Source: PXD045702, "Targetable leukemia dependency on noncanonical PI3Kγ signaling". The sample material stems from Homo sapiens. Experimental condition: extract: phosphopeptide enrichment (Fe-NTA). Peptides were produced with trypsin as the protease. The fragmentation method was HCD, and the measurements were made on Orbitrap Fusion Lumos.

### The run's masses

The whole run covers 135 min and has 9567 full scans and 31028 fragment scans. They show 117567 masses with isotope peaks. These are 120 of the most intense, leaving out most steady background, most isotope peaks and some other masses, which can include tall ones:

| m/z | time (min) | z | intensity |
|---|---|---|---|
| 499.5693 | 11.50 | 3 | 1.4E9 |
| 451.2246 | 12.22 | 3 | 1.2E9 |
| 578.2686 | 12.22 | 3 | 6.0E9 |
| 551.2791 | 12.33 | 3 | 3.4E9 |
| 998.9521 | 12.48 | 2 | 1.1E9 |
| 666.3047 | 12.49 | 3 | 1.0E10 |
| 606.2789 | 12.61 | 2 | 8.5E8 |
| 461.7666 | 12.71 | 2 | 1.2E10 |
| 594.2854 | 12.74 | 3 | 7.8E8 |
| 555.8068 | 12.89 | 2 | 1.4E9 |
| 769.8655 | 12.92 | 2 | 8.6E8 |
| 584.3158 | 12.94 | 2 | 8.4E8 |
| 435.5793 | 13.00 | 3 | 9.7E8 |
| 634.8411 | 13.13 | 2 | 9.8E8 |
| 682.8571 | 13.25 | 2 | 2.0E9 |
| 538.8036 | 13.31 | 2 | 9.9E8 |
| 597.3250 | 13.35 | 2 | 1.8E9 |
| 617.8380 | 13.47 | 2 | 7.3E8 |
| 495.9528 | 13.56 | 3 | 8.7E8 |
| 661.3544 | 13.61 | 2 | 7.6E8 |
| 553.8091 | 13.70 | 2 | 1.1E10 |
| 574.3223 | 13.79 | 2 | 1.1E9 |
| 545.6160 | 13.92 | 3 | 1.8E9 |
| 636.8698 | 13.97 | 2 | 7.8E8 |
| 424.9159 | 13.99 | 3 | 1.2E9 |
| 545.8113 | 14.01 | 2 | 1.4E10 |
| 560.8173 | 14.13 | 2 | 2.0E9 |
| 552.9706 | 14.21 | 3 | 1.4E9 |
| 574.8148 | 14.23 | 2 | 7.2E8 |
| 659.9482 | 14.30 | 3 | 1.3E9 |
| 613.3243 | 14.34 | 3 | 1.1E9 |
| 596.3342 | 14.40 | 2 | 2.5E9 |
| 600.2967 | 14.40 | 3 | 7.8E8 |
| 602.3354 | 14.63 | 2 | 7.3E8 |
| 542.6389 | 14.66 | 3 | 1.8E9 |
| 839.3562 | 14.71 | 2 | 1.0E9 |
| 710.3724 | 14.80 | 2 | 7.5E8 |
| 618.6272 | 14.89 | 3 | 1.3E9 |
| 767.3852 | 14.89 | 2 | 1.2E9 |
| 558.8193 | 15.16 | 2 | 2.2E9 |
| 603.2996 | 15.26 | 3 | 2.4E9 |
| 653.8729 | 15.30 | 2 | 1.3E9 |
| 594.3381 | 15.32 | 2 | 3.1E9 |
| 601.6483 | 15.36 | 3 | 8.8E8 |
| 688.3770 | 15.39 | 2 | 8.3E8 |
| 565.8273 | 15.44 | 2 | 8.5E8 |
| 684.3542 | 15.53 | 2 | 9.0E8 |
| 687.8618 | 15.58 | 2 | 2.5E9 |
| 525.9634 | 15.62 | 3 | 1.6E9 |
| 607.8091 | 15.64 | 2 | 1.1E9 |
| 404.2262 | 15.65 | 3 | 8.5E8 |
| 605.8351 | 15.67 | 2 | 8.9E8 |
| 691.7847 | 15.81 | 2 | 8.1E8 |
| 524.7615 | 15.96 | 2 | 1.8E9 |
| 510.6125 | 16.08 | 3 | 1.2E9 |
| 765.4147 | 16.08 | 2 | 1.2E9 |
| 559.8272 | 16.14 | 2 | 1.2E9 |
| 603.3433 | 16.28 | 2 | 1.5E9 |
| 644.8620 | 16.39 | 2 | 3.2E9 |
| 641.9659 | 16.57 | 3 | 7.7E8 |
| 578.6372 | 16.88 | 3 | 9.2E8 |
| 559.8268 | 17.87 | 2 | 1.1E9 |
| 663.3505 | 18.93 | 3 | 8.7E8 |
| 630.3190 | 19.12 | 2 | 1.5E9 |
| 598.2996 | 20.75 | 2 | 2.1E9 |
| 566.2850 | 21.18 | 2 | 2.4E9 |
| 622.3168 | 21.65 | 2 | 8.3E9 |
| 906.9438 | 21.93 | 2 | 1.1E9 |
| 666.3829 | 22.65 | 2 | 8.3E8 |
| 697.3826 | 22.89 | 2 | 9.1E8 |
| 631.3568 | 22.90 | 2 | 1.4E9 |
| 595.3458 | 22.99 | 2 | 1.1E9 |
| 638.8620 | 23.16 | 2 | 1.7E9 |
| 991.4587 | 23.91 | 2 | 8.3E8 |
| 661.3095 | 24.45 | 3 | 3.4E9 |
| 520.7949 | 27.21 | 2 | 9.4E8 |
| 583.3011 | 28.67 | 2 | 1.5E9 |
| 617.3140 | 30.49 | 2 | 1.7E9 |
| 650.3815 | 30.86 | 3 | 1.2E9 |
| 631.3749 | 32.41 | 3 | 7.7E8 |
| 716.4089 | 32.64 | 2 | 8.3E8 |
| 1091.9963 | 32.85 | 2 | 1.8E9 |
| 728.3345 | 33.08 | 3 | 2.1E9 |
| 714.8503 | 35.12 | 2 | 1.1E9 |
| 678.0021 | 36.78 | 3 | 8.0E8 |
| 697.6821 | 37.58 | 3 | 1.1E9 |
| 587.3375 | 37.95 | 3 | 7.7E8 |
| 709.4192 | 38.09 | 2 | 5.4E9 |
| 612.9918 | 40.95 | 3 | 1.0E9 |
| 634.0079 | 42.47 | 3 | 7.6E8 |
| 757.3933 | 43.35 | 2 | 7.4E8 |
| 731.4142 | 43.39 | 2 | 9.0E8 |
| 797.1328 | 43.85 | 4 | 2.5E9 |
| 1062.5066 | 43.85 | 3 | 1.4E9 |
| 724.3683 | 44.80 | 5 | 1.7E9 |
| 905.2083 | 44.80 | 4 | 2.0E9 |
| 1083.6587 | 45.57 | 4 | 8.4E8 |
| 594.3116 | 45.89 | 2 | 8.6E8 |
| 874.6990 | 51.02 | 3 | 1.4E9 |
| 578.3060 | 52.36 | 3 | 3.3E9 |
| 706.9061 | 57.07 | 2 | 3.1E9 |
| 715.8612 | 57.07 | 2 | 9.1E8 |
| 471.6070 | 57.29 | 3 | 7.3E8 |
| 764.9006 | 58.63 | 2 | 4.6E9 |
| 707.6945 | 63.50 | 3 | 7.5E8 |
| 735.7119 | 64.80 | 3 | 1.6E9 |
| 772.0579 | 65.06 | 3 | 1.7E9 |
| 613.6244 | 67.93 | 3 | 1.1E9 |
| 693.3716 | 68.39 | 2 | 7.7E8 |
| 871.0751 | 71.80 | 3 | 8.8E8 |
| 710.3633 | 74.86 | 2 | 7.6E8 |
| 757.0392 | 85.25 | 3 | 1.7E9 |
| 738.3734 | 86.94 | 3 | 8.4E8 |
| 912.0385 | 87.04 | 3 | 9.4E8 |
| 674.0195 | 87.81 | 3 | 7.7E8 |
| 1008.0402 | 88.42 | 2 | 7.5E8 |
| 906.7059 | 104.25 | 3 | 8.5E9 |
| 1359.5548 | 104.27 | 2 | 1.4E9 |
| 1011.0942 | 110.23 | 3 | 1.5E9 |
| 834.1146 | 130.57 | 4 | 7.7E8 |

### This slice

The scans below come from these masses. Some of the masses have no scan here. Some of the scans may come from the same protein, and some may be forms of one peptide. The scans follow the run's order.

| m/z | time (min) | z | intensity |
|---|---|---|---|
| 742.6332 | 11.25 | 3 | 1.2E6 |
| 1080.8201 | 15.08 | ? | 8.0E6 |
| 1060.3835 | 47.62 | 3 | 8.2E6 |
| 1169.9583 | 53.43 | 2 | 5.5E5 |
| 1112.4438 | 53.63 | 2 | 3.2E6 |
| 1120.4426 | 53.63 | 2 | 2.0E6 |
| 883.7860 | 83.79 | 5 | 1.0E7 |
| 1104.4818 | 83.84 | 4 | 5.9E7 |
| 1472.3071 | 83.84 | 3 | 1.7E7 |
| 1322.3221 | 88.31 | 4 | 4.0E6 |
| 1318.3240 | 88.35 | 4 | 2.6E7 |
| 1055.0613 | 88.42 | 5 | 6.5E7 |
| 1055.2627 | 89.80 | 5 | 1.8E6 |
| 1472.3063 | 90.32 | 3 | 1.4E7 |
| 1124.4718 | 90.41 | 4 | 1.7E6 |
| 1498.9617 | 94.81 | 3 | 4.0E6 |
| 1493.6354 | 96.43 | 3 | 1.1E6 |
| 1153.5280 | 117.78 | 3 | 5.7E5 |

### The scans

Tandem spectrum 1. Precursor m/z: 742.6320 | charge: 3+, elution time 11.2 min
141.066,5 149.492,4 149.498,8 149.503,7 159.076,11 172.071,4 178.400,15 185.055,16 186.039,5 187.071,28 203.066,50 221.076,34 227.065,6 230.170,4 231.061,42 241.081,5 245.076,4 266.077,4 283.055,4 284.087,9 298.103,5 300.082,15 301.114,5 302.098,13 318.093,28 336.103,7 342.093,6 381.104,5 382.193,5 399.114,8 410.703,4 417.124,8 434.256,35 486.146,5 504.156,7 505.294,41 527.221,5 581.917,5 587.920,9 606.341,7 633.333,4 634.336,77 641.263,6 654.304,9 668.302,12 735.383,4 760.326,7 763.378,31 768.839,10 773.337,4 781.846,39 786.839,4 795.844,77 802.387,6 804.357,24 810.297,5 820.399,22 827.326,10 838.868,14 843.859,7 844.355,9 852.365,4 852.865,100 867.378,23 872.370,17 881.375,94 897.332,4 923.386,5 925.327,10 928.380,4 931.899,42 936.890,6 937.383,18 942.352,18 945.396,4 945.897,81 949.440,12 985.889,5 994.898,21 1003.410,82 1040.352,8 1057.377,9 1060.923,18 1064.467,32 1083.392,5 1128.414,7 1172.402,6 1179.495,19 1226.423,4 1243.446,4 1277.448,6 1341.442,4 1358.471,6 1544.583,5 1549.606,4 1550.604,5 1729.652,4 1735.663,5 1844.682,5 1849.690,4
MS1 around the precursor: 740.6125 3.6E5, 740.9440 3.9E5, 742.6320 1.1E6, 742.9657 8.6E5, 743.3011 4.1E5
Top candidate: (tmtpro)-EAEEGEDDRDS(-h2o)ANGEDDS, probability 85% / other, probability 15%
Protein: Heterogeneous nuclear ribonucleoproteins C1/C2 (HNRNPC, P07910)
Fragment assignments: b(13) 2+ 852.865, b(14) 2+ 881.375, b(16) 2+ 1003.410, b(15) 2+ 945.897, b(12) 2+ 795.844, b(3) 634.336, y(2)-H2O 203.066, int DD 231.061, b(2) 505.294, b(1) 434.256, y(2) 221.076, b(7) 1064.467, b(4) 763.378, int EG 187.071, y(3)-H2O 318.093, b(5) 820.399, b(16)-NH3 2+ 994.898, b(8) 1179.495, b(17) 2+ 1060.923, b(15)-NH3 2+ 937.383, b(14)-H2O 2+ 872.370, int DS(-h2o) 185.055, int GED 302.098, b(6) 949.440, b(9) 2+ 668.302, int EG-CO 159.076, b(13)-NH3 2+ 844.355, int GED-H2O 284.087, int GEDD 417.124, a(3) 606.341, b(11) 2+ 760.326, y(3) 336.103, b(13)-H2O 2+ 843.859, y(5)-H2O 504.156, int ED-H2O 227.065, y(12) 1277.448, b(5)-H2O 802.387, b(15)-H2O 2+ 936.890, int S(-h2o)A 141.066, int NGE 301.114, int NG 172.071, int ED 245.076, b(12)-H2O 2+ 786.839, a(4) 735.383

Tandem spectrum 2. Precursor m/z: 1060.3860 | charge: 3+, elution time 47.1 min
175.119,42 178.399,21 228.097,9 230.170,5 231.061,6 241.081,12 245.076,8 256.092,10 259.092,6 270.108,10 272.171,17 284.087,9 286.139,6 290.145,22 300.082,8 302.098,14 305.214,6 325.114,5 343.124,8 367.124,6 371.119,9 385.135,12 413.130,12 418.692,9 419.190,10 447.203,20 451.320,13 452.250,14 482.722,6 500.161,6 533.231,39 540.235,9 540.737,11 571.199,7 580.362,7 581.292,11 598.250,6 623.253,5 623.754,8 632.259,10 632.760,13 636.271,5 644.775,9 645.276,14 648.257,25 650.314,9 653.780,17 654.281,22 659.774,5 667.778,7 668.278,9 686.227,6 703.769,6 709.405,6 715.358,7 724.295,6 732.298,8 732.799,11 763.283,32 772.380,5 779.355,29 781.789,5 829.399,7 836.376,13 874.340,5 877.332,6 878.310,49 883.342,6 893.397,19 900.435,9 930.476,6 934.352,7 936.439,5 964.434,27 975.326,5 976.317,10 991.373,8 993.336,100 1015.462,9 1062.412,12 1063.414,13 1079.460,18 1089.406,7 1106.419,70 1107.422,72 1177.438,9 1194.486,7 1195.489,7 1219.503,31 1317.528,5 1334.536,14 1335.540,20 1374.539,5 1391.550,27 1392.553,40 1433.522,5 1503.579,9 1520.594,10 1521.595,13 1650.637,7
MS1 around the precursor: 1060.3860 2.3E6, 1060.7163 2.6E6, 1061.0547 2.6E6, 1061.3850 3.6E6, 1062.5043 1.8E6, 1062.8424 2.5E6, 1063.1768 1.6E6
Top candidate: (tmtpro)-M(ox)ES(ph)EGGADDS(ph)AEEGDLLDDDDNEDR, probability 99%
Protein: Heterogeneous nuclear ribonucleoproteins C1/C2 (HNRNPC, P07910)
Fragment assignments: y(8) 993.336, y(9) isotope 1107.422, y(9) 1106.419, y(7) 878.310, y(1) 175.119, y(12) isotope 1392.553, y(4) 533.231, y(6) 763.283, y(10) 1219.503, b(4)-H3PO4 779.355, b(7)-H3PO4 964.434, y(12) 1391.550, y(5) 648.257, y(2) 290.145, y(11) isotope 1335.540, b(6)-H3PO4 893.397, b(8)-H3PO4 1079.460, b(1) 452.250, y(11) 1334.536, int ADD 302.098, y(13) isotope 1521.595, b(7) isotope 1063.414, b(5)-H3PO4 836.376, int EE-H2O 241.081, b(7) 1062.412, b(2) 581.292, y(13) 1520.594, y(3) 419.190, y(8)-NH3 976.317, b(8) 1177.438, y(13)-NH3 1503.579, b(3)-H3PO4 650.314, b(6) 991.373, int ED 245.076, b(9)-H3PO4 isotope 1195.489, b(5) 934.352, b(9)-H3PO4 1194.486, int EE 259.092, int DD 231.061, whole tag 305.214, int GDL 286.139, b(4) 877.332, y(8)-H2O 975.326, y(12)-NH3 1374.539

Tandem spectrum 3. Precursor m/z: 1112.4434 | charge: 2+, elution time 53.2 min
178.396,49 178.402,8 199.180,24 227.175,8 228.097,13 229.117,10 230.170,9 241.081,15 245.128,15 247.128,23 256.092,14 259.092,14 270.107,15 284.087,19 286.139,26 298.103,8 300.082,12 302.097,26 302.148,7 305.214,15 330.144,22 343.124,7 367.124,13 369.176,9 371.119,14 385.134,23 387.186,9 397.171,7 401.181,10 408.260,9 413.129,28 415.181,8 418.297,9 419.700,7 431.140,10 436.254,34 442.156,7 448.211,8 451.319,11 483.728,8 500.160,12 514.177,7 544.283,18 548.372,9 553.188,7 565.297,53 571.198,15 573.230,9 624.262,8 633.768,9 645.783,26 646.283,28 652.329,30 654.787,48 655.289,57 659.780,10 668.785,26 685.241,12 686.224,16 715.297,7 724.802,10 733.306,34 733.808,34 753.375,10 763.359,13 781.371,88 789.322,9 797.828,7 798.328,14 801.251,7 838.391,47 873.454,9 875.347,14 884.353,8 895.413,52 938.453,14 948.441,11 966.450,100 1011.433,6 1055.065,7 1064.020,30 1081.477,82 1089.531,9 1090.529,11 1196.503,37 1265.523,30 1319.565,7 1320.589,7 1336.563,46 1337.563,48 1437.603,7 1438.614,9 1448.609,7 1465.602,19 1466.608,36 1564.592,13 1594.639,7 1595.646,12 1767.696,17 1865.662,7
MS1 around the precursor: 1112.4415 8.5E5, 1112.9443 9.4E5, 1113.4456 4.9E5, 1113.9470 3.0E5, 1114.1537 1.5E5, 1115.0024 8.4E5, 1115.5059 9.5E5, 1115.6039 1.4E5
Top candidate: (tmtpro)-MESEGGADDS(ph)AEEGDLLD, probability 99%
Protein: Heterogeneous nuclear ribonucleoproteins C1/C2 (HNRNPC, P07910)
Fragment assignments: b(7) 966.450, b(4) 781.371, b(8) 1081.477, b(2) 565.297, b(6) 895.413, b(11)-H3PO4 isotope 1337.563, b(5) 838.391, b(11)-H3PO4 1336.563, b(9) 1196.503, b(1) 436.254, b(3) 652.329, b(10)-H3PO4 1265.523, int GDL 286.139, int ADD 302.097, y(2) 247.128, b(12)-H3PO4 1465.602, whole tag 305.214, a(7) 938.453, b(4)-H2O 763.359, b(13)-H3PO4 isotope 1595.646, b(7)-H2O 948.441, a(4) 753.375, int EEGD 431.140, y(2)-H2O 229.117, a(1) 408.260, int EGDL 415.181, b(13)-H3PO4 1594.639

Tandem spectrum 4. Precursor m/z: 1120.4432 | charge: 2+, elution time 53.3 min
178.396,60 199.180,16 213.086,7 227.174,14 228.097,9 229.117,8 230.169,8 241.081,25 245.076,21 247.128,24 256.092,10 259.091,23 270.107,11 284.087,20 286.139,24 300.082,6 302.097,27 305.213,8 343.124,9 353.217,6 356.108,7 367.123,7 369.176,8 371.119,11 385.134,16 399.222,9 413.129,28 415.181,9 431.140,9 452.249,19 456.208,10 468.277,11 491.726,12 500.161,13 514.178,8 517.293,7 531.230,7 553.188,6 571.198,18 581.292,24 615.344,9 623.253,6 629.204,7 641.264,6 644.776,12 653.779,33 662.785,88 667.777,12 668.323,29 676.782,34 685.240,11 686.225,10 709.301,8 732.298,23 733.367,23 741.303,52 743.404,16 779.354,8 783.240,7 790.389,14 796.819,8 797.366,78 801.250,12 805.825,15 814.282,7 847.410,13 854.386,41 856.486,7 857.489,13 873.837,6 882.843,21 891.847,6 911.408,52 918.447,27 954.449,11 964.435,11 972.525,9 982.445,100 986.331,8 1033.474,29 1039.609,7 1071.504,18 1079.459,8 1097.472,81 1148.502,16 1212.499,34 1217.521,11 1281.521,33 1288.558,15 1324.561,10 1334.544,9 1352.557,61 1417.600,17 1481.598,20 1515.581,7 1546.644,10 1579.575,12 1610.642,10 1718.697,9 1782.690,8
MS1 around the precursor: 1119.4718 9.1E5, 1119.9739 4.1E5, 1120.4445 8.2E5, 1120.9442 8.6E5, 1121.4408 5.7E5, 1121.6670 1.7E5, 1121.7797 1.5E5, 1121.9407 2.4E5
Compared with scan 3, this peptide measures about 16.00 Da heavier. The peaks in common include scan 3's y(2). Moved by the same mass: that scan's b(1) to 452.249, b(2) to 581.292, b(3) to 668.323, b(4) to 797.366, b(5) to 854.386.
Top candidate: (tmtpro)-M(ox)ESEGGADDS(ph)AEEGDLLD, probability 99%
Protein: Heterogeneous nuclear ribonucleoproteins C1/C2 (HNRNPC, P07910)
Fragment assignments: b(7) 982.445, b(8) 1097.472, b(4) 797.366, b(11)-H3PO4 1352.557, b(6) 911.408, b(5) 854.386, b(9) 1212.499, b(10)-H3PO4 1281.521, b(3) 668.323, b(8)-CH4SO 1033.474, int ADD 302.097, b(7)-CH4SO 918.447, int GDL 286.139, y(2) 247.128, b(2) 581.292, b(4)-CH4SO 733.367, b(12)-H3PO4 1481.598, b(1) 452.249, b(9)-CH4SO 1148.502, b(5)-CH4SO 790.389, b(6)-CH4SO 847.410, b(12) 1579.575, b(7)-H2O 964.435, a(7) 954.449, b(13)-H3PO4 1610.642, int GDLL 399.222, int EGDL 415.181, int EEGD 431.140, b(8)-H2O 1079.459, b(15)-H3PO4 1782.690, b(4)-H2O 779.354, y(2)-H2O 229.117, whole tag 305.213, b(12)-CH4SO 1515.581, b(2)-CH4SO 517.293

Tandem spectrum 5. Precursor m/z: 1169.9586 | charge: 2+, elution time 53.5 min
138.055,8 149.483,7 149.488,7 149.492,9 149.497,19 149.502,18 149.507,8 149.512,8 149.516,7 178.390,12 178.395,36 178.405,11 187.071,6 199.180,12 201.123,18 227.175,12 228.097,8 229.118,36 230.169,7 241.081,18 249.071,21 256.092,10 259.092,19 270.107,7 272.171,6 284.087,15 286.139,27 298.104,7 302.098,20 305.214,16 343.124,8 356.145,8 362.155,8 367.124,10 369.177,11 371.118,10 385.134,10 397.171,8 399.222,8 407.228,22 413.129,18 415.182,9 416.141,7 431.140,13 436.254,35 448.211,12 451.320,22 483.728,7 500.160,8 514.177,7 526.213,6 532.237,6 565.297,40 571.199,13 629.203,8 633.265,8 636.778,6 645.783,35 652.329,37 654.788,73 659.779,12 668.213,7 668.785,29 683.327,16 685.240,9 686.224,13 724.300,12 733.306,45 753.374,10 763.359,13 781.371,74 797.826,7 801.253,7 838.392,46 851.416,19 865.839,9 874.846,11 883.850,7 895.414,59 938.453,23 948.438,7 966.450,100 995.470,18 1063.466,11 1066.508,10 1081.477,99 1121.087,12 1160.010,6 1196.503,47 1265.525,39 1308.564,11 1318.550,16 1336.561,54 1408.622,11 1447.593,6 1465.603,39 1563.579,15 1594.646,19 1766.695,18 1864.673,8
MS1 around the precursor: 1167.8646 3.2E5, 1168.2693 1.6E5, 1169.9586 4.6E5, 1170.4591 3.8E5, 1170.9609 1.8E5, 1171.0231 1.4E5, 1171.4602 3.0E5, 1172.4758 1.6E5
Against scan 3, the neutral mass is about 115.03 Da heavier. The peaks in common include scan 3's b(2), b(3), b(4), b(5), b(6), b(7), b(8) and b(9). Moved by the same mass: that scan's y(2) to 362.155 (y(3) here).
Top candidate: (tmtpro)-MESEGGADDS(ph)AEEGDLLDD, probability 99%
Protein: Heterogeneous nuclear ribonucleoproteins C1/C2 (HNRNPC, P07910)
Fragment assignments: b(7) 966.450, b(8) 1081.477, b(4) 781.371, b(6) 895.414, b(11)-H3PO4 1336.561, b(9) 1196.503, b(5) 838.392, b(2) 565.297, b(10)-H3PO4 1265.525, b(12)-H3PO4 1465.603, b(3) 652.329, int DL 229.118, b(1) 436.254, int GDL 286.139, a(7) 938.453, y(2) 249.071, int ADD 302.098, b(13)-H3PO4 1594.646, int EE 259.092, int DL-CO 201.123, int EE-H2O 241.081, b(15)-H3PO4 1766.695, whole tag 305.214, b(12) 1563.579, int EEGD 431.140, b(4)-H2O 763.359, int LL 227.175, int LL-CO 199.180, b(8)-H2O 1063.466, a(4) 753.374, int EGDL 415.182, b(15) 1864.673, int GDLL 399.222, y(3) 362.155, b(7)-H2O 948.438, int EG 187.071

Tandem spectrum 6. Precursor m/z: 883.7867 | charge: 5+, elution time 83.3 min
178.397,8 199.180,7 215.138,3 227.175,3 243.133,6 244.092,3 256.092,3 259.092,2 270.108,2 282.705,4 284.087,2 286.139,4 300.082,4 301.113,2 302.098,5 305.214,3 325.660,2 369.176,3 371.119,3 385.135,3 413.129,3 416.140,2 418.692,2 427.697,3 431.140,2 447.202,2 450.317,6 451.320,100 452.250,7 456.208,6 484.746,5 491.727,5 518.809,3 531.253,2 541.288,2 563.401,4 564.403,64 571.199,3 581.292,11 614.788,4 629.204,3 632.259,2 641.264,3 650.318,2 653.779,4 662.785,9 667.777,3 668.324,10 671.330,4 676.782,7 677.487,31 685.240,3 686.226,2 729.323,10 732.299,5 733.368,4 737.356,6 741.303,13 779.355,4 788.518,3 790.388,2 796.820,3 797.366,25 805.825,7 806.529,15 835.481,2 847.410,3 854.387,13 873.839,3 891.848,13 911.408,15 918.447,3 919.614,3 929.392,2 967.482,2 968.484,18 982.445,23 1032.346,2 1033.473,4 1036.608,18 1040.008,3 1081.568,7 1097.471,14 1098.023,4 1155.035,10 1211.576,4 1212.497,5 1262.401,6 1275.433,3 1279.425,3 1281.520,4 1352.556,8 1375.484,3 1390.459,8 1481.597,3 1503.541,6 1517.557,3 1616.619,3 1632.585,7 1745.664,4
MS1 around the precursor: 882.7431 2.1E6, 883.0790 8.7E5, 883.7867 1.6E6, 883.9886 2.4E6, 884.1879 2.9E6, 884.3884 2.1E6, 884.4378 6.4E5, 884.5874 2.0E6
Against scan 4, this peptide measures about 2175.03 Da heavier. Recurring here: scan 4's b(2), b(3), b(4), b(5), b(6), b(7), b(8) and b(9).
Top candidate: (tmtpro)-M(ox)ESEGGADDS(ph)AEEGDLLDDDDNEDRGDDQLELIK(tmtpro), probability 99%
Protein: Heterogeneous nuclear ribonucleoproteins C1/C2 (HNRNPC, P07910)
Fragment assignments: y(1) 451.320, y(2) 564.403, y(3) 677.487, b(4) 797.366, b(7) 982.445, y(4) 806.529, b(6) 911.408, b(8) 1097.471, b(5) 854.387, b(2) 581.292, y(17) 2+ 1155.035, b(3) 668.324, b(11)-H3PO4 1352.556, b(1) 452.250, int LL-CO 199.180, int LE 243.133, b(9) 1212.497, int ADD 302.098, y(2) 2+ 282.705, y(18) 2+ 1211.576, b(10)-H3PO4 1281.520, b(8)-CH4SO 1033.473, int GDL 286.139, b(4)-H2O 779.355, b(4)-CH4SO 733.368, b(7)-CH4SO 918.447, y(15) 2+ 1040.008, int NE 244.092, int LE-CO 215.138, b(12)-H3PO4 1481.597, y(4)-H2O 788.518, y(5) 919.614, int LL 227.175, whole tag 305.214, b(6)-CH4SO 847.410, b(3)-H2O 650.318, int EEGD 431.140, int GGAD 301.113, int GDDQ 416.140, b(5)-CH4SO 790.388, int EE 259.092

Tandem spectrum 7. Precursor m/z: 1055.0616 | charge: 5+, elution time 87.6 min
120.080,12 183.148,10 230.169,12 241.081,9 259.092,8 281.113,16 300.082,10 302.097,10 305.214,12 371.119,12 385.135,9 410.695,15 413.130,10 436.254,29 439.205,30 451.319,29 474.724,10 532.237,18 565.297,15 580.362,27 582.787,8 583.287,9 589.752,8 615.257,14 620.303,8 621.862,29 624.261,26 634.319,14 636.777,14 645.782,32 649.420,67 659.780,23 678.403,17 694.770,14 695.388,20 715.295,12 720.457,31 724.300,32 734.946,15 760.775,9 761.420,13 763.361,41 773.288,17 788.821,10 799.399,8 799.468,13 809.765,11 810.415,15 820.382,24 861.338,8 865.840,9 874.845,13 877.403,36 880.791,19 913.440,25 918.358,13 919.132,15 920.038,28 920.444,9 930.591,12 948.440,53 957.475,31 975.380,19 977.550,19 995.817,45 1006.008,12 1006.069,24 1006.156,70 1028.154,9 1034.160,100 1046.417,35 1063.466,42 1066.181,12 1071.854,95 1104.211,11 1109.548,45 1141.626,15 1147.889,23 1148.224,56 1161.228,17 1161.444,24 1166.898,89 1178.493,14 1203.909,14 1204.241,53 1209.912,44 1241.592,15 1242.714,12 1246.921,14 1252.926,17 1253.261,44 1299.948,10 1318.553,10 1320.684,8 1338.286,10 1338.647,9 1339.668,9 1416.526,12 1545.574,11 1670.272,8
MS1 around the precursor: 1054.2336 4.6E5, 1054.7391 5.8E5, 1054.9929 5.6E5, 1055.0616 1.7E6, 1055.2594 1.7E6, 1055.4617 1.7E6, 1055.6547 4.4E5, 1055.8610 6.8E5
Top candidate: (tmtpro)-MES(ph)EGGADDS(ph)AEEGDLLDDDDNEDRGDDQLELIK(tmtpro)DDEK(tmtpro) at M+1, probability 98%
Protein: Heterogeneous nuclear ribonucleoproteins C1/C2 (HNRNPC, P07910)
Fragment assignments: y(21) 3+ 1034.160, y(22) 3+ 1071.854, y(25) 3+ 1166.898, y(24) 3+ isotope 1148.224, b(7)-H3PO4 948.440, y(23) 3+ 1109.548, y(20) 3+ 995.817, y(27) 3+ isotope 1253.261, y(26) 3+ 1209.912, b(8)-H3PO4 1063.466, b(4)-H3PO4 763.361, b(6)-H3PO4 877.403, b(7) 1046.417, y(19) 3+ 957.475, y(5) 2+ 621.862, b(1) 436.254, y(1) 451.319, y(10) 2+ 920.038, y(2) 580.362, b(5)-H3PO4 820.382, b(8) 1161.444, y(24) 3+ 1147.889, y(3) 695.388, b(6) 975.380, y(11) 2+ 977.550, y(17) 3+ 880.791, y(6) 2+ 678.403, y(27) 3+ 1252.926, y(4) 810.415, y(18) 3+ 919.132, y(7) 2+ 734.946, y(14) 2+ 1141.626, b(2) 565.297, b(9)-H3PO4 1178.493, b(3)-H3PO4 634.319, y(14) 3+ 761.420, y(8) 2+ 799.468, b(5) 918.358, b(11)-H3PO4 1416.526, y(5) 1242.714, whole tag 305.214, b(12)-H3PO4 1545.574, int ADD 302.097, int EE-H2O 241.081, int EE 259.092, y(17) 2+ 1320.684, b(4) 861.338

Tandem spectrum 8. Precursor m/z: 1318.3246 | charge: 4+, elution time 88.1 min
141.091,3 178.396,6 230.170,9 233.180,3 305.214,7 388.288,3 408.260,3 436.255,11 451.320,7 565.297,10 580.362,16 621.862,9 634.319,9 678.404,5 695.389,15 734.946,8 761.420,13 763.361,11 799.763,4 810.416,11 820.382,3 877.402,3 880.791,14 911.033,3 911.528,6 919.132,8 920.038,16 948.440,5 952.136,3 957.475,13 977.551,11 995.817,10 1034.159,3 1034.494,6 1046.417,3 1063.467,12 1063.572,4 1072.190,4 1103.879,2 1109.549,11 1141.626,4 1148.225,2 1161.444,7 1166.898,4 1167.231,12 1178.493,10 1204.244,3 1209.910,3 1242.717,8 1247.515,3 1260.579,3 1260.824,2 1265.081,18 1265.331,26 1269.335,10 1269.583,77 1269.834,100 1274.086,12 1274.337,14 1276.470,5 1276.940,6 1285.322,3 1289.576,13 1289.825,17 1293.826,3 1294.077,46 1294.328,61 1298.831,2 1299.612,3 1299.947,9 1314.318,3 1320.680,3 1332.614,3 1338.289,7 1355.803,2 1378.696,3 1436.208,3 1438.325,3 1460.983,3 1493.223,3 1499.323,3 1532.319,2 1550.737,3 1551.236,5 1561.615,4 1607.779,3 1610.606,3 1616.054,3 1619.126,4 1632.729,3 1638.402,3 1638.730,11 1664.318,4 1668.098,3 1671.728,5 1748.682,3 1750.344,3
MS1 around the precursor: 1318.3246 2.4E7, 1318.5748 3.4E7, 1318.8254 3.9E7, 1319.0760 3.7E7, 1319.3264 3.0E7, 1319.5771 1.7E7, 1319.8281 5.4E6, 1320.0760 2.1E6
Top candidate: (tmtpro)-MES(ph)EGGADDS(ph)AEEGDLLDDDDNEDRGDDQLELIK(tmtpro)DDEK(tmtpro), probability 99%
Protein: Heterogeneous nuclear ribonucleoproteins C1/C2 (HNRNPC, P07910)
Fragment assignments: y(2) 580.362, y(10) 2+ 920.038, y(3) 695.389, y(17) 3+ 880.791, y(14) 3+ 761.420, y(19) 3+ 957.475, y(25) 3+ isotope 1167.231, b(8)-H3PO4 1063.467, y(11) 2+ 977.551, y(23) 3+ 1109.549, y(4) 810.416, b(4)-H3PO4 763.361, b(1) 436.255, y(20) 3+ 995.817, b(2) 565.297, b(9)-H3PO4 1178.493, y(5) 2+ 621.862, b(3)-H3PO4 634.319, y(7) 2+ 734.946, y(5) 1242.717, y(18) 3+ 919.132, b(8) 1161.444, y(1) 451.320, whole tag 305.214, y(21) 3+ isotope 1034.494, y(10)-NH3 2+ 911.528, y(6) 2+ 678.404, y(21) 2+ isotope 1551.236, b(7)-H3PO4 948.440, b(9) 1276.470, y(14) 2+ 1141.626, y(15) 3+ 799.763, y(13) 2+ 1063.572, y(25) 3+ 1166.898, b(5)-H3PO4 820.382, b(7) 1046.417, b(6)-H3PO4 877.402, y(17) 2+ 1320.680, precursor-H3PO4 4+ 1293.826, y(20) 2+ 1493.223, y(26) 3+ 1209.910, y(10)-H2O 2+ 911.033, y(21) 3+ 1034.159, a(1) 408.260, y(21) 2+ 1550.737, y(6) 1355.803

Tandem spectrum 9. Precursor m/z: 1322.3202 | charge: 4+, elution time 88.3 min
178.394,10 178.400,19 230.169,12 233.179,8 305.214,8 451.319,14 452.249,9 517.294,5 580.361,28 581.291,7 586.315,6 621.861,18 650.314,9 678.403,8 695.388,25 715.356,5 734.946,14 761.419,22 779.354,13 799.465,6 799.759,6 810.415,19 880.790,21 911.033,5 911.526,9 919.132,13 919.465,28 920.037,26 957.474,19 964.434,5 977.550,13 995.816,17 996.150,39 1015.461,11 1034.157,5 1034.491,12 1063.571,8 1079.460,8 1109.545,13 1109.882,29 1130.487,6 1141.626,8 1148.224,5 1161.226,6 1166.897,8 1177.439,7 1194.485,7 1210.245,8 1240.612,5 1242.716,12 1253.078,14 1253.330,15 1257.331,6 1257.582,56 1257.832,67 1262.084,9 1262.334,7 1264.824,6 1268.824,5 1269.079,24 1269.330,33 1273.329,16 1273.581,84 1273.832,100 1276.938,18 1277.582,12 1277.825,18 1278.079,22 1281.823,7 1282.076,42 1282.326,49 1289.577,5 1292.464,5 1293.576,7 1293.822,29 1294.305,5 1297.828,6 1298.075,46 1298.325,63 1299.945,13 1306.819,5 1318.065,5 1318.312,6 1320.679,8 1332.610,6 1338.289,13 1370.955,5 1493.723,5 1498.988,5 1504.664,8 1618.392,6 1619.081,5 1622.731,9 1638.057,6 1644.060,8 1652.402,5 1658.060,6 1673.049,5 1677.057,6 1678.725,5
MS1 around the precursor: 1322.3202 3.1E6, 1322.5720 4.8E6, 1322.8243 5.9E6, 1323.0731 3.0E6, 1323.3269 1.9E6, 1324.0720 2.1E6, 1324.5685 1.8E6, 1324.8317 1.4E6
Against scan 8, the neutral mass is about 15.98 Da heavier. Shared peaks include scan 8's y(17) 2+, y(17) 3+, y(18) 3+, y(19) 3+, y(20) 3+, y(21) 3+, y(23) 3+ and y(25) 3+. Shifted by that mass: that scan's b(1) to 452.249, b(2) to 581.291, b(8) to 1177.439, b(9) to 1292.464.
Top candidate: (tmtpro)-M(ox)ES(ph)EGGADDS(ph)AEEGDLLDDDDNEDRGDDQLELIK(tmtpro)DDEK(tmtpro), probability 99%
Protein: Heterogeneous nuclear ribonucleoproteins C1/C2 (HNRNPC, P07910)
Fragment assignments: y(20) 3+ isotope 996.150, y(23) 3+ isotope 1109.882, y(18) 3+ isotope 919.465, y(2) 580.361, y(10) 2+ 920.037, y(3) 695.388, y(14) 3+ 761.419, y(17) 3+ 880.790, y(19) 3+ 957.474, y(4) 810.415, y(5) 2+ 621.861, y(20) 3+ 995.816, y(7) 2+ 734.946, y(1) 451.319, y(18) 3+ 919.132, y(23) 3+ 1109.545, b(4)-H3PO4 779.354, y(11) 2+ 977.550, y(5) 1242.716, y(21) 3+ isotope 1034.491, b(1) 452.249, b(3)-H3PO4 650.314, y(10)-NH3 2+ 911.526, y(6) 2+ 678.403, whole tag 305.214, y(14) 2+ 1141.626, b(8)-H3PO4 1079.460, y(17) 2+ 1320.679, y(25) 3+ 1166.897, y(13) 2+ 1063.571, b(9)-H3PO4 1194.485, b(2) 581.291, b(8) 1177.439, precursor-NH3 4+ isotope 1318.312, y(15) 3+ 799.759, precursor-H3PO4 4+ 1297.828, y(8) 2+ 799.465, y(21) 3+ 1034.157, y(10)-H2O 2+ 911.033, b(2)-CH4SO 517.294, b(9) 1292.464, b(7)-H3PO4 964.434, precursor-NH3 4+ 1318.065

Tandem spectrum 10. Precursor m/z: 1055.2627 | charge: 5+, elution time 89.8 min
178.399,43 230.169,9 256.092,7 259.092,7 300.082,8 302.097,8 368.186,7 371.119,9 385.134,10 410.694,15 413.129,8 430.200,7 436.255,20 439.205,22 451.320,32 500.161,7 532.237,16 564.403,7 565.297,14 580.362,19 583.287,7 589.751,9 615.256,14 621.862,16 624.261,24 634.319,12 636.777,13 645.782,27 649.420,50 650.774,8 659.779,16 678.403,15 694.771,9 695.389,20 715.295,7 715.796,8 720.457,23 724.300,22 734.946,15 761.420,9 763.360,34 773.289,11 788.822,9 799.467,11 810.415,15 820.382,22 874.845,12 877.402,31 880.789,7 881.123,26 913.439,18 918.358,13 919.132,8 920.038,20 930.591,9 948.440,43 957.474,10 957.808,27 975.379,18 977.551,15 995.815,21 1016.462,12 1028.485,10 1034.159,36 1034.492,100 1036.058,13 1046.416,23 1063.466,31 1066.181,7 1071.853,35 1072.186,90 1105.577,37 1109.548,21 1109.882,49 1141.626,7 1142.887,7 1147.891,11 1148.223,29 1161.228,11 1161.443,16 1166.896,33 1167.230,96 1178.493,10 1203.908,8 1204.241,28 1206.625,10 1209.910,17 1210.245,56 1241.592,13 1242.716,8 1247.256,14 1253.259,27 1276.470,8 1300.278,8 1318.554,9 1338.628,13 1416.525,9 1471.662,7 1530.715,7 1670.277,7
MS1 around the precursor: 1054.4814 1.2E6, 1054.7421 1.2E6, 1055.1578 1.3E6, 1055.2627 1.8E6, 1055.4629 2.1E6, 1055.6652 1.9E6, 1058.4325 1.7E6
Top candidate: (tmtpro)-MES(ph)EGGADDS(ph)AEEGDLLDDDDNEDRGDDQLELIK(tmtpro)DDEK(tmtpro) at M+2, probability 95%
Protein: Heterogeneous nuclear ribonucleoproteins C1/C2 (HNRNPC, P07910)
Fragment assignments: y(21) 3+ isotope 1034.492, y(25) 3+ isotope 1167.230, y(22) 3+ isotope 1072.186, y(26) 3+ isotope 1210.245, y(23) 3+ isotope 1109.882, b(7)-H3PO4 948.440, y(21) 3+ 1034.159, y(22) 3+ 1071.853, b(4)-H3PO4 763.360, y(25) 3+ 1166.896, y(1) 451.320, b(8)-H3PO4 1063.466, b(6)-H3PO4 877.402, y(24) 3+ isotope 1148.223, y(19) 3+ isotope 957.808, y(17) 3+ isotope 881.123, b(7) 1046.416, b(5)-H3PO4 820.382, y(23) 3+ 1109.548, y(20) 3+ 995.815, y(10) 2+ 920.038, y(3) 695.389, b(1) 436.255, y(2) 580.362, b(6) 975.379, y(26) 3+ 1209.910, b(8) 1161.443, y(5) 2+ 621.862, y(7) 2+ 734.946, y(4) 810.415, y(11) 2+ 977.551, y(6) 2+ 678.403, b(2) 565.297, b(5) 918.358, b(3)-H3PO4 634.319, y(8) 2+ 799.467, y(24) 3+ 1147.891, y(19) 3+ 957.474, b(9)-H3PO4 1178.493, b(11)-H3PO4 1416.525, y(14) 3+ 761.420, y(18) 3+ 919.132, y(5) 1242.716, b(9) 1276.470, int ADD 302.097, y(17) 3+ 880.789, y(14) 2+ 1141.626

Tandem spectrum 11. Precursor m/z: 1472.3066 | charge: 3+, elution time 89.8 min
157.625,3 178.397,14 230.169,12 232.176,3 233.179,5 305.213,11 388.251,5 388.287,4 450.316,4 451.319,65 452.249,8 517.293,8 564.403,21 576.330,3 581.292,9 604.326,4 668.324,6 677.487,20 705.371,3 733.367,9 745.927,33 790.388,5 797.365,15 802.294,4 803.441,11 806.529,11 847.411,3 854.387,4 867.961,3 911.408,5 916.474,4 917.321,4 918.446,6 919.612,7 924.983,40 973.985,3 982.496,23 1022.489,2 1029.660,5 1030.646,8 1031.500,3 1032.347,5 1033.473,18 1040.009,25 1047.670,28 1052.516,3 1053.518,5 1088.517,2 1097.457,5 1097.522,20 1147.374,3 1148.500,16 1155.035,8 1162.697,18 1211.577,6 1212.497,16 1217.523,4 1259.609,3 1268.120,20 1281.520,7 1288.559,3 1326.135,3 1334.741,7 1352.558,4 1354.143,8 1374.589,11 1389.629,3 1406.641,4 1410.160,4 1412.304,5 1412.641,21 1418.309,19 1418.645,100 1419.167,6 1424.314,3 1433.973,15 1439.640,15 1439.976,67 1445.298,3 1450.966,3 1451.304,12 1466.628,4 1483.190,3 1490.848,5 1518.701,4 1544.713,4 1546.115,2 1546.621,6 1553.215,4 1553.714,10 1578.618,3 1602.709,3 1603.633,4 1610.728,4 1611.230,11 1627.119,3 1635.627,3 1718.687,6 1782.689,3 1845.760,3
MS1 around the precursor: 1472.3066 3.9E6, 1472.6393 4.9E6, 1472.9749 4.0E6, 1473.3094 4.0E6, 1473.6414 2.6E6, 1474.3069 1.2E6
The same neutral mass as scan 6, in a different charge state, but 6 min later. The peaks in common include scan 6's y(1), y(2), y(3), y(4), y(5), y(15) 2+, y(17) 2+ and y(18) 2+.
Top candidate: (tmtpro)-M(ox)ESEGGADDS(ph)AEEGDLLDDDDNEDRGDDQLELIK(tmtpro), probability 99%
Protein: Heterogeneous nuclear ribonucleoproteins C1/C2 (HNRNPC, P07910)
Fragment assignments: precursor-H3PO4 3+ isotope 1439.976, y(1) 451.319, y(13) 2+ 924.983, y(10) 2+ 745.927, y(6) 1047.670, y(15) 2+ 1040.009, y(14) 2+ 982.496, y(2) 564.403, y(19) 2+ 1268.120, y(3) 677.487, y(16) 2+ 1097.522, b(8)-CH4SO 1033.473, y(7) 1162.697, b(9) 1212.497, b(9)-CH4SO 1148.500, b(4) 797.365, precursor-H3PO4 3+ 1439.640, precursor-CH4SO 3+ isotope 1451.304, y(4) 806.529, whole tag 305.213, y(26)-H3PO4 2+ isotope 1611.230, y(11) 2+ 803.441, y(25)-H3PO4 2+ isotope 1553.714, b(4)-CH4SO 733.367, b(2) 581.292, b(1) 452.249, y(17) 2+ 1155.035, y(21) 2+ 1354.143, y(6)-NH3 1030.646, b(2)-CH4SO 517.293, b(10)-H3PO4 1281.520, y(9) 1334.741, y(5) 919.612, y(18) 2+ 1211.577, b(7)-CH4SO 918.446, b(3) 668.324, y(10) 1490.848, y(6)-H2O 1029.660, b(5)-CH4SO 790.388, b(6) 911.408, b(5) 854.387, y(22)-NH3 2+ 1410.160, y(24) 2+ 1518.701, y(26)-H3PO4 2+ 1610.728, b(3)-CH4SO 604.326, b(11)-H3PO4 1352.558, y(25)-H3PO4 2+ 1553.215, y(13)-NH3 2+ 916.474, precursor-NH3 3+ 1466.628, b(28)-H3PO4 2+ 1635.627, b(6)-CH4SO 847.411, y(15)-NH3 2+ 1031.500, precursor-CH4SO 3+ 1450.966, b(15)-H3PO4 1782.689, y(12) 2+ 867.961, y(19)-NH3 2+ 1259.609, y(14)-NH3 2+ 973.985, y(23) 2+ 1483.190, y(16)-H2O 2+ 1088.517

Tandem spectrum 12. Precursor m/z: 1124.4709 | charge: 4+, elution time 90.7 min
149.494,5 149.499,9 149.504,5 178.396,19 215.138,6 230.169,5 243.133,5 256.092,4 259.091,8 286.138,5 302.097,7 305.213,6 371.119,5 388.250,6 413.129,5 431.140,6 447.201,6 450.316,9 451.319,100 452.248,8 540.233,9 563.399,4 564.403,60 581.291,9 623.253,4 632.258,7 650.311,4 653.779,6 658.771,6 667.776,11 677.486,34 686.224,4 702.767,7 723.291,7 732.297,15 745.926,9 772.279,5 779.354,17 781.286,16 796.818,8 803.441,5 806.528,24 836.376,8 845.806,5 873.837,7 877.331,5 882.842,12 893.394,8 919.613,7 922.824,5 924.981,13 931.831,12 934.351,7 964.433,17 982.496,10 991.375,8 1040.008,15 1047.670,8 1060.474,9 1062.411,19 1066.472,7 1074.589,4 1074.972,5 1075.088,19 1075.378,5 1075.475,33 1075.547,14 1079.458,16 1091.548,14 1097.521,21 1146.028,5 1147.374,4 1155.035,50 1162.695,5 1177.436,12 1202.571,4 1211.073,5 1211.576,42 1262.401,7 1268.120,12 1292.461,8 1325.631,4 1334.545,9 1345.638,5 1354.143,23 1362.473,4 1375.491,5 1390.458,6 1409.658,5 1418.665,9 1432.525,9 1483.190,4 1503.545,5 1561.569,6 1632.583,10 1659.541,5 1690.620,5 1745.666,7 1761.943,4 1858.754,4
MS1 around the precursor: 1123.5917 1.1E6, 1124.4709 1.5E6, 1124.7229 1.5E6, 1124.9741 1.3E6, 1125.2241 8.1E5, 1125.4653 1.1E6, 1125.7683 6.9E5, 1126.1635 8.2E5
Against scan 11, this peptide measures about 79.96 Da heavier. Recurring here: that scan's y(14) 2+, y(15) 2+, y(16) 2+, y(17) 2+, y(18) 2+, y(19) 2+, y(21) 2+ and y(23) 2+. Moved by the same mass: that scan's b(4) to 877.331, b(5) to 934.351, b(6) to 991.375, b(9) to 1292.461.
Top candidate: (tmtpro)-M(ox)ES(ph)EGGADDS(ph)AEEGDLLDDDDNEDRGDDQLELIK(tmtpro), probability 99%
Protein: Heterogeneous nuclear ribonucleoproteins C1/C2 (HNRNPC, P07910)
Fragment assignments: y(1) 451.319, y(2) 564.403, y(17) 2+ 1155.035, y(18) 2+ 1211.576, y(3) 677.486, y(4) 806.528, y(21) 2+ 1354.143, y(16) 2+ 1097.521, b(7) 1062.411, b(7)-H3PO4 964.433, b(4)-H3PO4 779.354, b(8)-H3PO4 1079.458, y(15) 2+ 1040.008, y(13) 2+ 924.981, y(19) 2+ 1268.120, b(8) 1177.436, y(14) 2+ 982.496, b(11)-H3PO4 1432.525, y(10) 2+ 745.926, y(22) 2+ 1418.665, b(2) 581.291, b(9) 1292.461, int EE 259.091, b(6) 991.375, b(5)-H3PO4 836.376, y(6) 1047.670, b(1) 452.248, b(6)-H3PO4 893.394, y(5) 919.613, b(5) 934.351, int ADD 302.097, whole tag 305.213, b(12)-H3PO4 1561.569, int EEGD 431.140, int LE-CO 215.138, int LE 243.133, y(17)-H2O 2+ 1146.028, b(12) 1659.541, y(21)-NH3 2+ 1345.638, int GDL 286.138, b(4) 877.331, y(22)-H2O 2+ 1409.658, y(11) 2+ 803.441, y(7) 1162.695, b(13)-H3PO4 1690.620, y(20) 2+ 1325.631, y(18)-H2O 2+ 1202.571, y(23) 2+ 1483.190, b(3)-H3PO4 650.311

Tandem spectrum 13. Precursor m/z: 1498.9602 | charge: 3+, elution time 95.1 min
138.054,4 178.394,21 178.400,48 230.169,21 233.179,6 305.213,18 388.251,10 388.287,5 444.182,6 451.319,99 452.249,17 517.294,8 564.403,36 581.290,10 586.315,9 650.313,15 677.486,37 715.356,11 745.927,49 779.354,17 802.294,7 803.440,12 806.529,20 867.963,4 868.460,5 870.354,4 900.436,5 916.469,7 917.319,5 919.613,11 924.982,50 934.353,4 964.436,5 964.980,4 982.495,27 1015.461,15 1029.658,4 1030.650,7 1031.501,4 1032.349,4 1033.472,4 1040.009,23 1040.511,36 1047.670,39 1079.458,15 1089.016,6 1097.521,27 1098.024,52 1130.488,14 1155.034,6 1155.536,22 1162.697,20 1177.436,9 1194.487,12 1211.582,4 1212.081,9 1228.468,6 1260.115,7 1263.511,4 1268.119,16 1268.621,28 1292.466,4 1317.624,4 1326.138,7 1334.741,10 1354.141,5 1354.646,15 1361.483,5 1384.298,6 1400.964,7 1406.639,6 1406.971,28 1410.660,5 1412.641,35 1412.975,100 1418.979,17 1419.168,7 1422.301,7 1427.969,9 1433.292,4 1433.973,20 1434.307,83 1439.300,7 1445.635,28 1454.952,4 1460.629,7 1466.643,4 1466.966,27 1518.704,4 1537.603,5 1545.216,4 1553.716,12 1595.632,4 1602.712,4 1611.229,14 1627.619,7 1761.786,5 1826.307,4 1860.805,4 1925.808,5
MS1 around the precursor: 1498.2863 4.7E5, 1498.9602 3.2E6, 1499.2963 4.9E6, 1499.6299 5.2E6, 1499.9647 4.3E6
Same neutral mass as scan 12, at another charge, but 4 min later. Recurring here: that scan's y(13) 2+, y(14) 2+, y(15) 2+, y(16) 2+, y(17) 2+, y(18) 2+, y(19) 2+ and y(21) 2+.
Top candidate: (tmtpro)-M(ox)ES(ph)EGGADDS(ph)AEEGDLLDDDDNEDRGDDQLELIK(tmtpro), probability 99%
Protein: Heterogeneous nuclear ribonucleoproteins C1/C2 (HNRNPC, P07910)
Fragment assignments: y(1) 451.319, y(16) 2+ isotope 1098.024, y(13) 2+ 924.982, y(10) 2+ 745.927, y(6) 1047.670, y(3) 677.486, y(2) 564.403, y(15) 2+ isotope 1040.511, y(19) 2+ isotope 1268.621, y(14) 2+ 982.495, y(16) 2+ 1097.521, y(15) 2+ 1040.009, y(7) 1162.697, y(4) 806.529, whole tag 305.213, b(4)-H3PO4 779.354, b(1) 452.249, y(19) 2+ 1268.119, y(21) 2+ isotope 1354.646, b(3)-H3PO4 650.313, b(8)-H3PO4 1079.458, y(11) 2+ 803.440, b(9)-H3PO4 1194.487, y(5) 919.613, b(2) 581.290, y(9) 1334.741, b(8) 1177.436, y(18) 2+ isotope 1212.081, b(2)-CH4SO 517.294, y(13)-NH3 2+ 916.469, y(6)-NH3 1030.650, y(16)-NH3 2+ 1089.016, y(17) 2+ 1155.034, int DRGD 444.182, b(9)-CH4SO 1228.468, y(12) 2+ isotope 868.460, y(21) 2+ 1354.141, b(7)-H3PO4 964.436, b(10)-H3PO4 1361.483, b(5)-CH4SO 870.354, y(24) 2+ 1518.704, y(18) 2+ 1211.582, b(5) 934.353, b(9) 1292.466, y(12) 2+ 867.963, y(6)-H2O 1029.658, y(15)-NH3 2+ 1031.501

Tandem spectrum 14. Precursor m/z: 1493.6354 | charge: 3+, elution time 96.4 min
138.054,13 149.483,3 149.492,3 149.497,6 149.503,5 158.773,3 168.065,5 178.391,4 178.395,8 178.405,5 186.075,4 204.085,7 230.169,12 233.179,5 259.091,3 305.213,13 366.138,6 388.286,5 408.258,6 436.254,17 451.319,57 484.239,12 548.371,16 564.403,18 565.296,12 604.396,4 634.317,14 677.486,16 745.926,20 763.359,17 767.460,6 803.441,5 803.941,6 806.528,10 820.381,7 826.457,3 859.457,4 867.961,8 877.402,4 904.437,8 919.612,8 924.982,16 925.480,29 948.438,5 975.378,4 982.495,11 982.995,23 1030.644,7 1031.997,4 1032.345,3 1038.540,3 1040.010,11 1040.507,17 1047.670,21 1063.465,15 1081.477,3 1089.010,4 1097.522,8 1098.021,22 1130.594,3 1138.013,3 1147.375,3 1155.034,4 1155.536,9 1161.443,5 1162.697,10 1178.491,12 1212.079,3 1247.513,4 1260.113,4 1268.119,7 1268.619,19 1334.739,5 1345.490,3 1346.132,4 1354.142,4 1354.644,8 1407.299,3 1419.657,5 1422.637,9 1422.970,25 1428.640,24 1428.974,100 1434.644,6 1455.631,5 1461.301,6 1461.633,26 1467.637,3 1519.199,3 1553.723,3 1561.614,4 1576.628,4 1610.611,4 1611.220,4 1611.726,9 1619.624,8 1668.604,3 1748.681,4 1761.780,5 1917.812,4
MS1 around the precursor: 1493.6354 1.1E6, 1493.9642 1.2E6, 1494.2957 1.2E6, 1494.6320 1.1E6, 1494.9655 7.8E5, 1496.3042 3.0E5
Relative to scan 12, this peptide measures about 15.97 Da lighter. Shared peaks include that scan's y(11) 2+, y(13) 2+, y(14) 2+, y(15) 2+, y(16) 2+, y(17) 2+, y(19) 2+ and y(21) 2+. Moved by the same mass: scan 12's b(8) to 1161.443.
Top candidate: (tmtpro)-MES(ph)EGGADDS(ph)AEEGDLLDDDDNEDRGDDQLELIK(tmtpro), probability 99%
Protein: Heterogeneous nuclear ribonucleoproteins C1/C2 (HNRNPC, P07910)
Fragment assignments: y(1) 451.319, y(13) 2+ isotope 925.480, y(14) 2+ isotope 982.995, y(16) 2+ isotope 1098.021, y(6) 1047.670, y(10) 2+ 745.926, y(19) 2+ isotope 1268.619, y(2) 564.403, b(4)-H3PO4 763.359, y(15) 2+ isotope 1040.507, b(1) 436.254, y(3) 677.486, y(13) 2+ 924.982, b(8)-H3PO4 1063.465, b(3)-H3PO4 634.317, whole tag 305.213, b(9)-H3PO4 1178.491, b(2) 565.296, y(14) 2+ 982.495, y(15) 2+ 1040.010, y(4) 806.528, y(7) 1162.697, y(17) 2+ isotope 1155.536, y(16) 2+ 1097.522, y(12) 2+ 867.961, y(21) 2+ isotope 1354.644, y(5) 919.612, y(19) 2+ 1268.119, y(6)-NH3 1030.644, b(5)-H3PO4 820.381, y(11) 2+ isotope 803.941, a(1) 408.258, y(11) 2+ 803.441, b(7)-H3PO4 948.438, b(8) 1161.443, y(9) 1334.739, y(17) 2+ 1155.034, y(16)-NH3 2+ 1089.010, b(6)-H3PO4 877.402, y(21) 2+ 1354.142, b(6) 975.378, b(10)-H3PO4 1345.490

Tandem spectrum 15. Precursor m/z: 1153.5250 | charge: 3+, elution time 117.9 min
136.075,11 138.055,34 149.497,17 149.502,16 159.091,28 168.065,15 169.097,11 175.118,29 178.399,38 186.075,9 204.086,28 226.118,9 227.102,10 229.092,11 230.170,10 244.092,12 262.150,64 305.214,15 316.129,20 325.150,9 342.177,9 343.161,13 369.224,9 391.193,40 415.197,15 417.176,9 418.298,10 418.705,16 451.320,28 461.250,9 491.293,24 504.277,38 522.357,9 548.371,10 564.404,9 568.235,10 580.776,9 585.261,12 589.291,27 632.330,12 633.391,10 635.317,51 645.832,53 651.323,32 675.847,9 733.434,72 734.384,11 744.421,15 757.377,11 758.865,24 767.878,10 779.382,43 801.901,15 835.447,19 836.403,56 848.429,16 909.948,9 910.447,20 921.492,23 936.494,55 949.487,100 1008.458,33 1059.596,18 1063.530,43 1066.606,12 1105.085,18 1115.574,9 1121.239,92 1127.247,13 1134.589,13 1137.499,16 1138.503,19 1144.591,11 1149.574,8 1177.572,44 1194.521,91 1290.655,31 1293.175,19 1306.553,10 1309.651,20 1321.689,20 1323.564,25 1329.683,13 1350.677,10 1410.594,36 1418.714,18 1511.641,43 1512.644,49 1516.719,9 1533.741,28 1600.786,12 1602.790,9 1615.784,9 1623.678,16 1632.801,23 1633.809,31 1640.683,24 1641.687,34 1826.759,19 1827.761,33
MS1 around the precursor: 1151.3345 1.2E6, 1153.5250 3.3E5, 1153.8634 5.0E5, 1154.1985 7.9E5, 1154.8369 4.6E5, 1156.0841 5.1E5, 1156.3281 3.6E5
Top candidate: (tmtpro)-WC(cam)QGINNLQDVWETSEGEC(cam)NVMLESR, probability 99%
Protein: Pre-mRNA-processing-splicing factor 8 (PRPF8, Q6P2Q9)
Fragment assignments: b(5) 949.487, y(10) 1194.521, y(2) 262.150, b(4) 836.403, y(5) 635.317, y(13) isotope 1512.644, b(7) 1177.572, b(6) 1063.530, b(3) 779.382, y(13) 1511.641, y(3) 391.193, y(4) 504.277, y(12) 1410.594, y(14) isotope 1641.687, y(15) isotope 1827.761, y(8) 1008.458, b(2) 651.323, b(8) 1290.655, b(11) isotope 1633.809, y(1) 175.118, b(10) 1533.741, imm(W) 159.091, y(11) 1323.564, b(1) 491.293, y(14) 1640.683, a(5) 921.492, b(11) 1632.801, int WE 316.129, y(9) isotope 1138.503, y(15) 1826.759, b(9) 1418.714, y(7) 848.429, y(9) 1137.499, whole tag 305.214, int VWE 415.197, int QDV 343.161, int QD 244.092, int NN 229.092, y(6) 734.384, b(10)-NH3 1516.719, int WET 417.176, int INN 342.177, b(11)-NH3 1615.784, a(7) 1149.574

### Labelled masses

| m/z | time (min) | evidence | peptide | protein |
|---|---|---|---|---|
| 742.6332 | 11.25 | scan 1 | (tmtpro)-EAEEGEDDRDS(-h2o)ANGEDDS | HNRNPC |
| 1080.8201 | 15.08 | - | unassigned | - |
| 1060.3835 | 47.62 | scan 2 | (tmtpro)-M(ox)ES(ph)EGGADDS(ph)AEEGDLLDDDDNEDR | HNRNPC |
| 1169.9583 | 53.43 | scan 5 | (tmtpro)-MESEGGADDS(ph)AEEGDLLDD | HNRNPC |
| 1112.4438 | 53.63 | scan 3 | (tmtpro)-MESEGGADDS(ph)AEEGDLLD | HNRNPC |
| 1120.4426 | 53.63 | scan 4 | (tmtpro)-M(ox)ESEGGADDS(ph)AEEGDLLD | HNRNPC |
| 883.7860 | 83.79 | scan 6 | (tmtpro)-M(ox)ESEGGADDS(ph)AEEGDLLDDDDNEDRGDDQLELIK(tmtpro) | HNRNPC |
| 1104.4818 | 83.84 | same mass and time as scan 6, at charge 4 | (tmtpro)-M(ox)ESEGGADDS(ph)AEEGDLLDDDDNEDRGDDQLELIK(tmtpro) | HNRNPC |
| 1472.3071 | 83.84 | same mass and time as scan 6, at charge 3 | (tmtpro)-M(ox)ESEGGADDS(ph)AEEGDLLDDDDNEDRGDDQLELIK(tmtpro) | HNRNPC |
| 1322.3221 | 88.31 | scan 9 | (tmtpro)-M(ox)ES(ph)EGGADDS(ph)AEEGDLLDDDDNEDRGDDQLELIK(tmtpro)DDEK(tmtpro) | HNRNPC |
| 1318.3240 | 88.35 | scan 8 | (tmtpro)-MES(ph)EGGADDS(ph)AEEGDLLDDDDNEDRGDDQLELIK(tmtpro)DDEK(tmtpro) | HNRNPC |
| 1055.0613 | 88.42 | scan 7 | (tmtpro)-MES(ph)EGGADDS(ph)AEEGDLLDDDDNEDRGDDQLELIK(tmtpro)DDEK(tmtpro) at M+1 | HNRNPC |
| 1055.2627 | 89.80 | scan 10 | (tmtpro)-MES(ph)EGGADDS(ph)AEEGDLLDDDDNEDRGDDQLELIK(tmtpro)DDEK(tmtpro) at M+2 | HNRNPC |
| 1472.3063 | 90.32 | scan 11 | (tmtpro)-M(ox)ESEGGADDS(ph)AEEGDLLDDDDNEDRGDDQLELIK(tmtpro) | HNRNPC |
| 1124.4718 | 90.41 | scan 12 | (tmtpro)-M(ox)ES(ph)EGGADDS(ph)AEEGDLLDDDDNEDRGDDQLELIK(tmtpro) | HNRNPC |
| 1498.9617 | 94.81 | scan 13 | (tmtpro)-M(ox)ES(ph)EGGADDS(ph)AEEGDLLDDDDNEDRGDDQLELIK(tmtpro) | HNRNPC |
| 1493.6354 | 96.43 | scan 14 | (tmtpro)-MES(ph)EGGADDS(ph)AEEGDLLDDDDNEDRGDDQLELIK(tmtpro) | HNRNPC |
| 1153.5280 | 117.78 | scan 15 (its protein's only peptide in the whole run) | (tmtpro)-WC(cam)QGINNLQDVWETSEGEC(cam)NVMLESR | PRPF8 (rests on one peptide) |

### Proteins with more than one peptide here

- Scans 1, 2, 3, 4, 5, 6, 7, 8, 9, 10, 11, 12, 13 and 14: 6 peptides of Heterogeneous nuclear ribonucleoproteins C1/C2 (HNRNPC, P07910). These scans cover residues 251-306 of its 306 residues.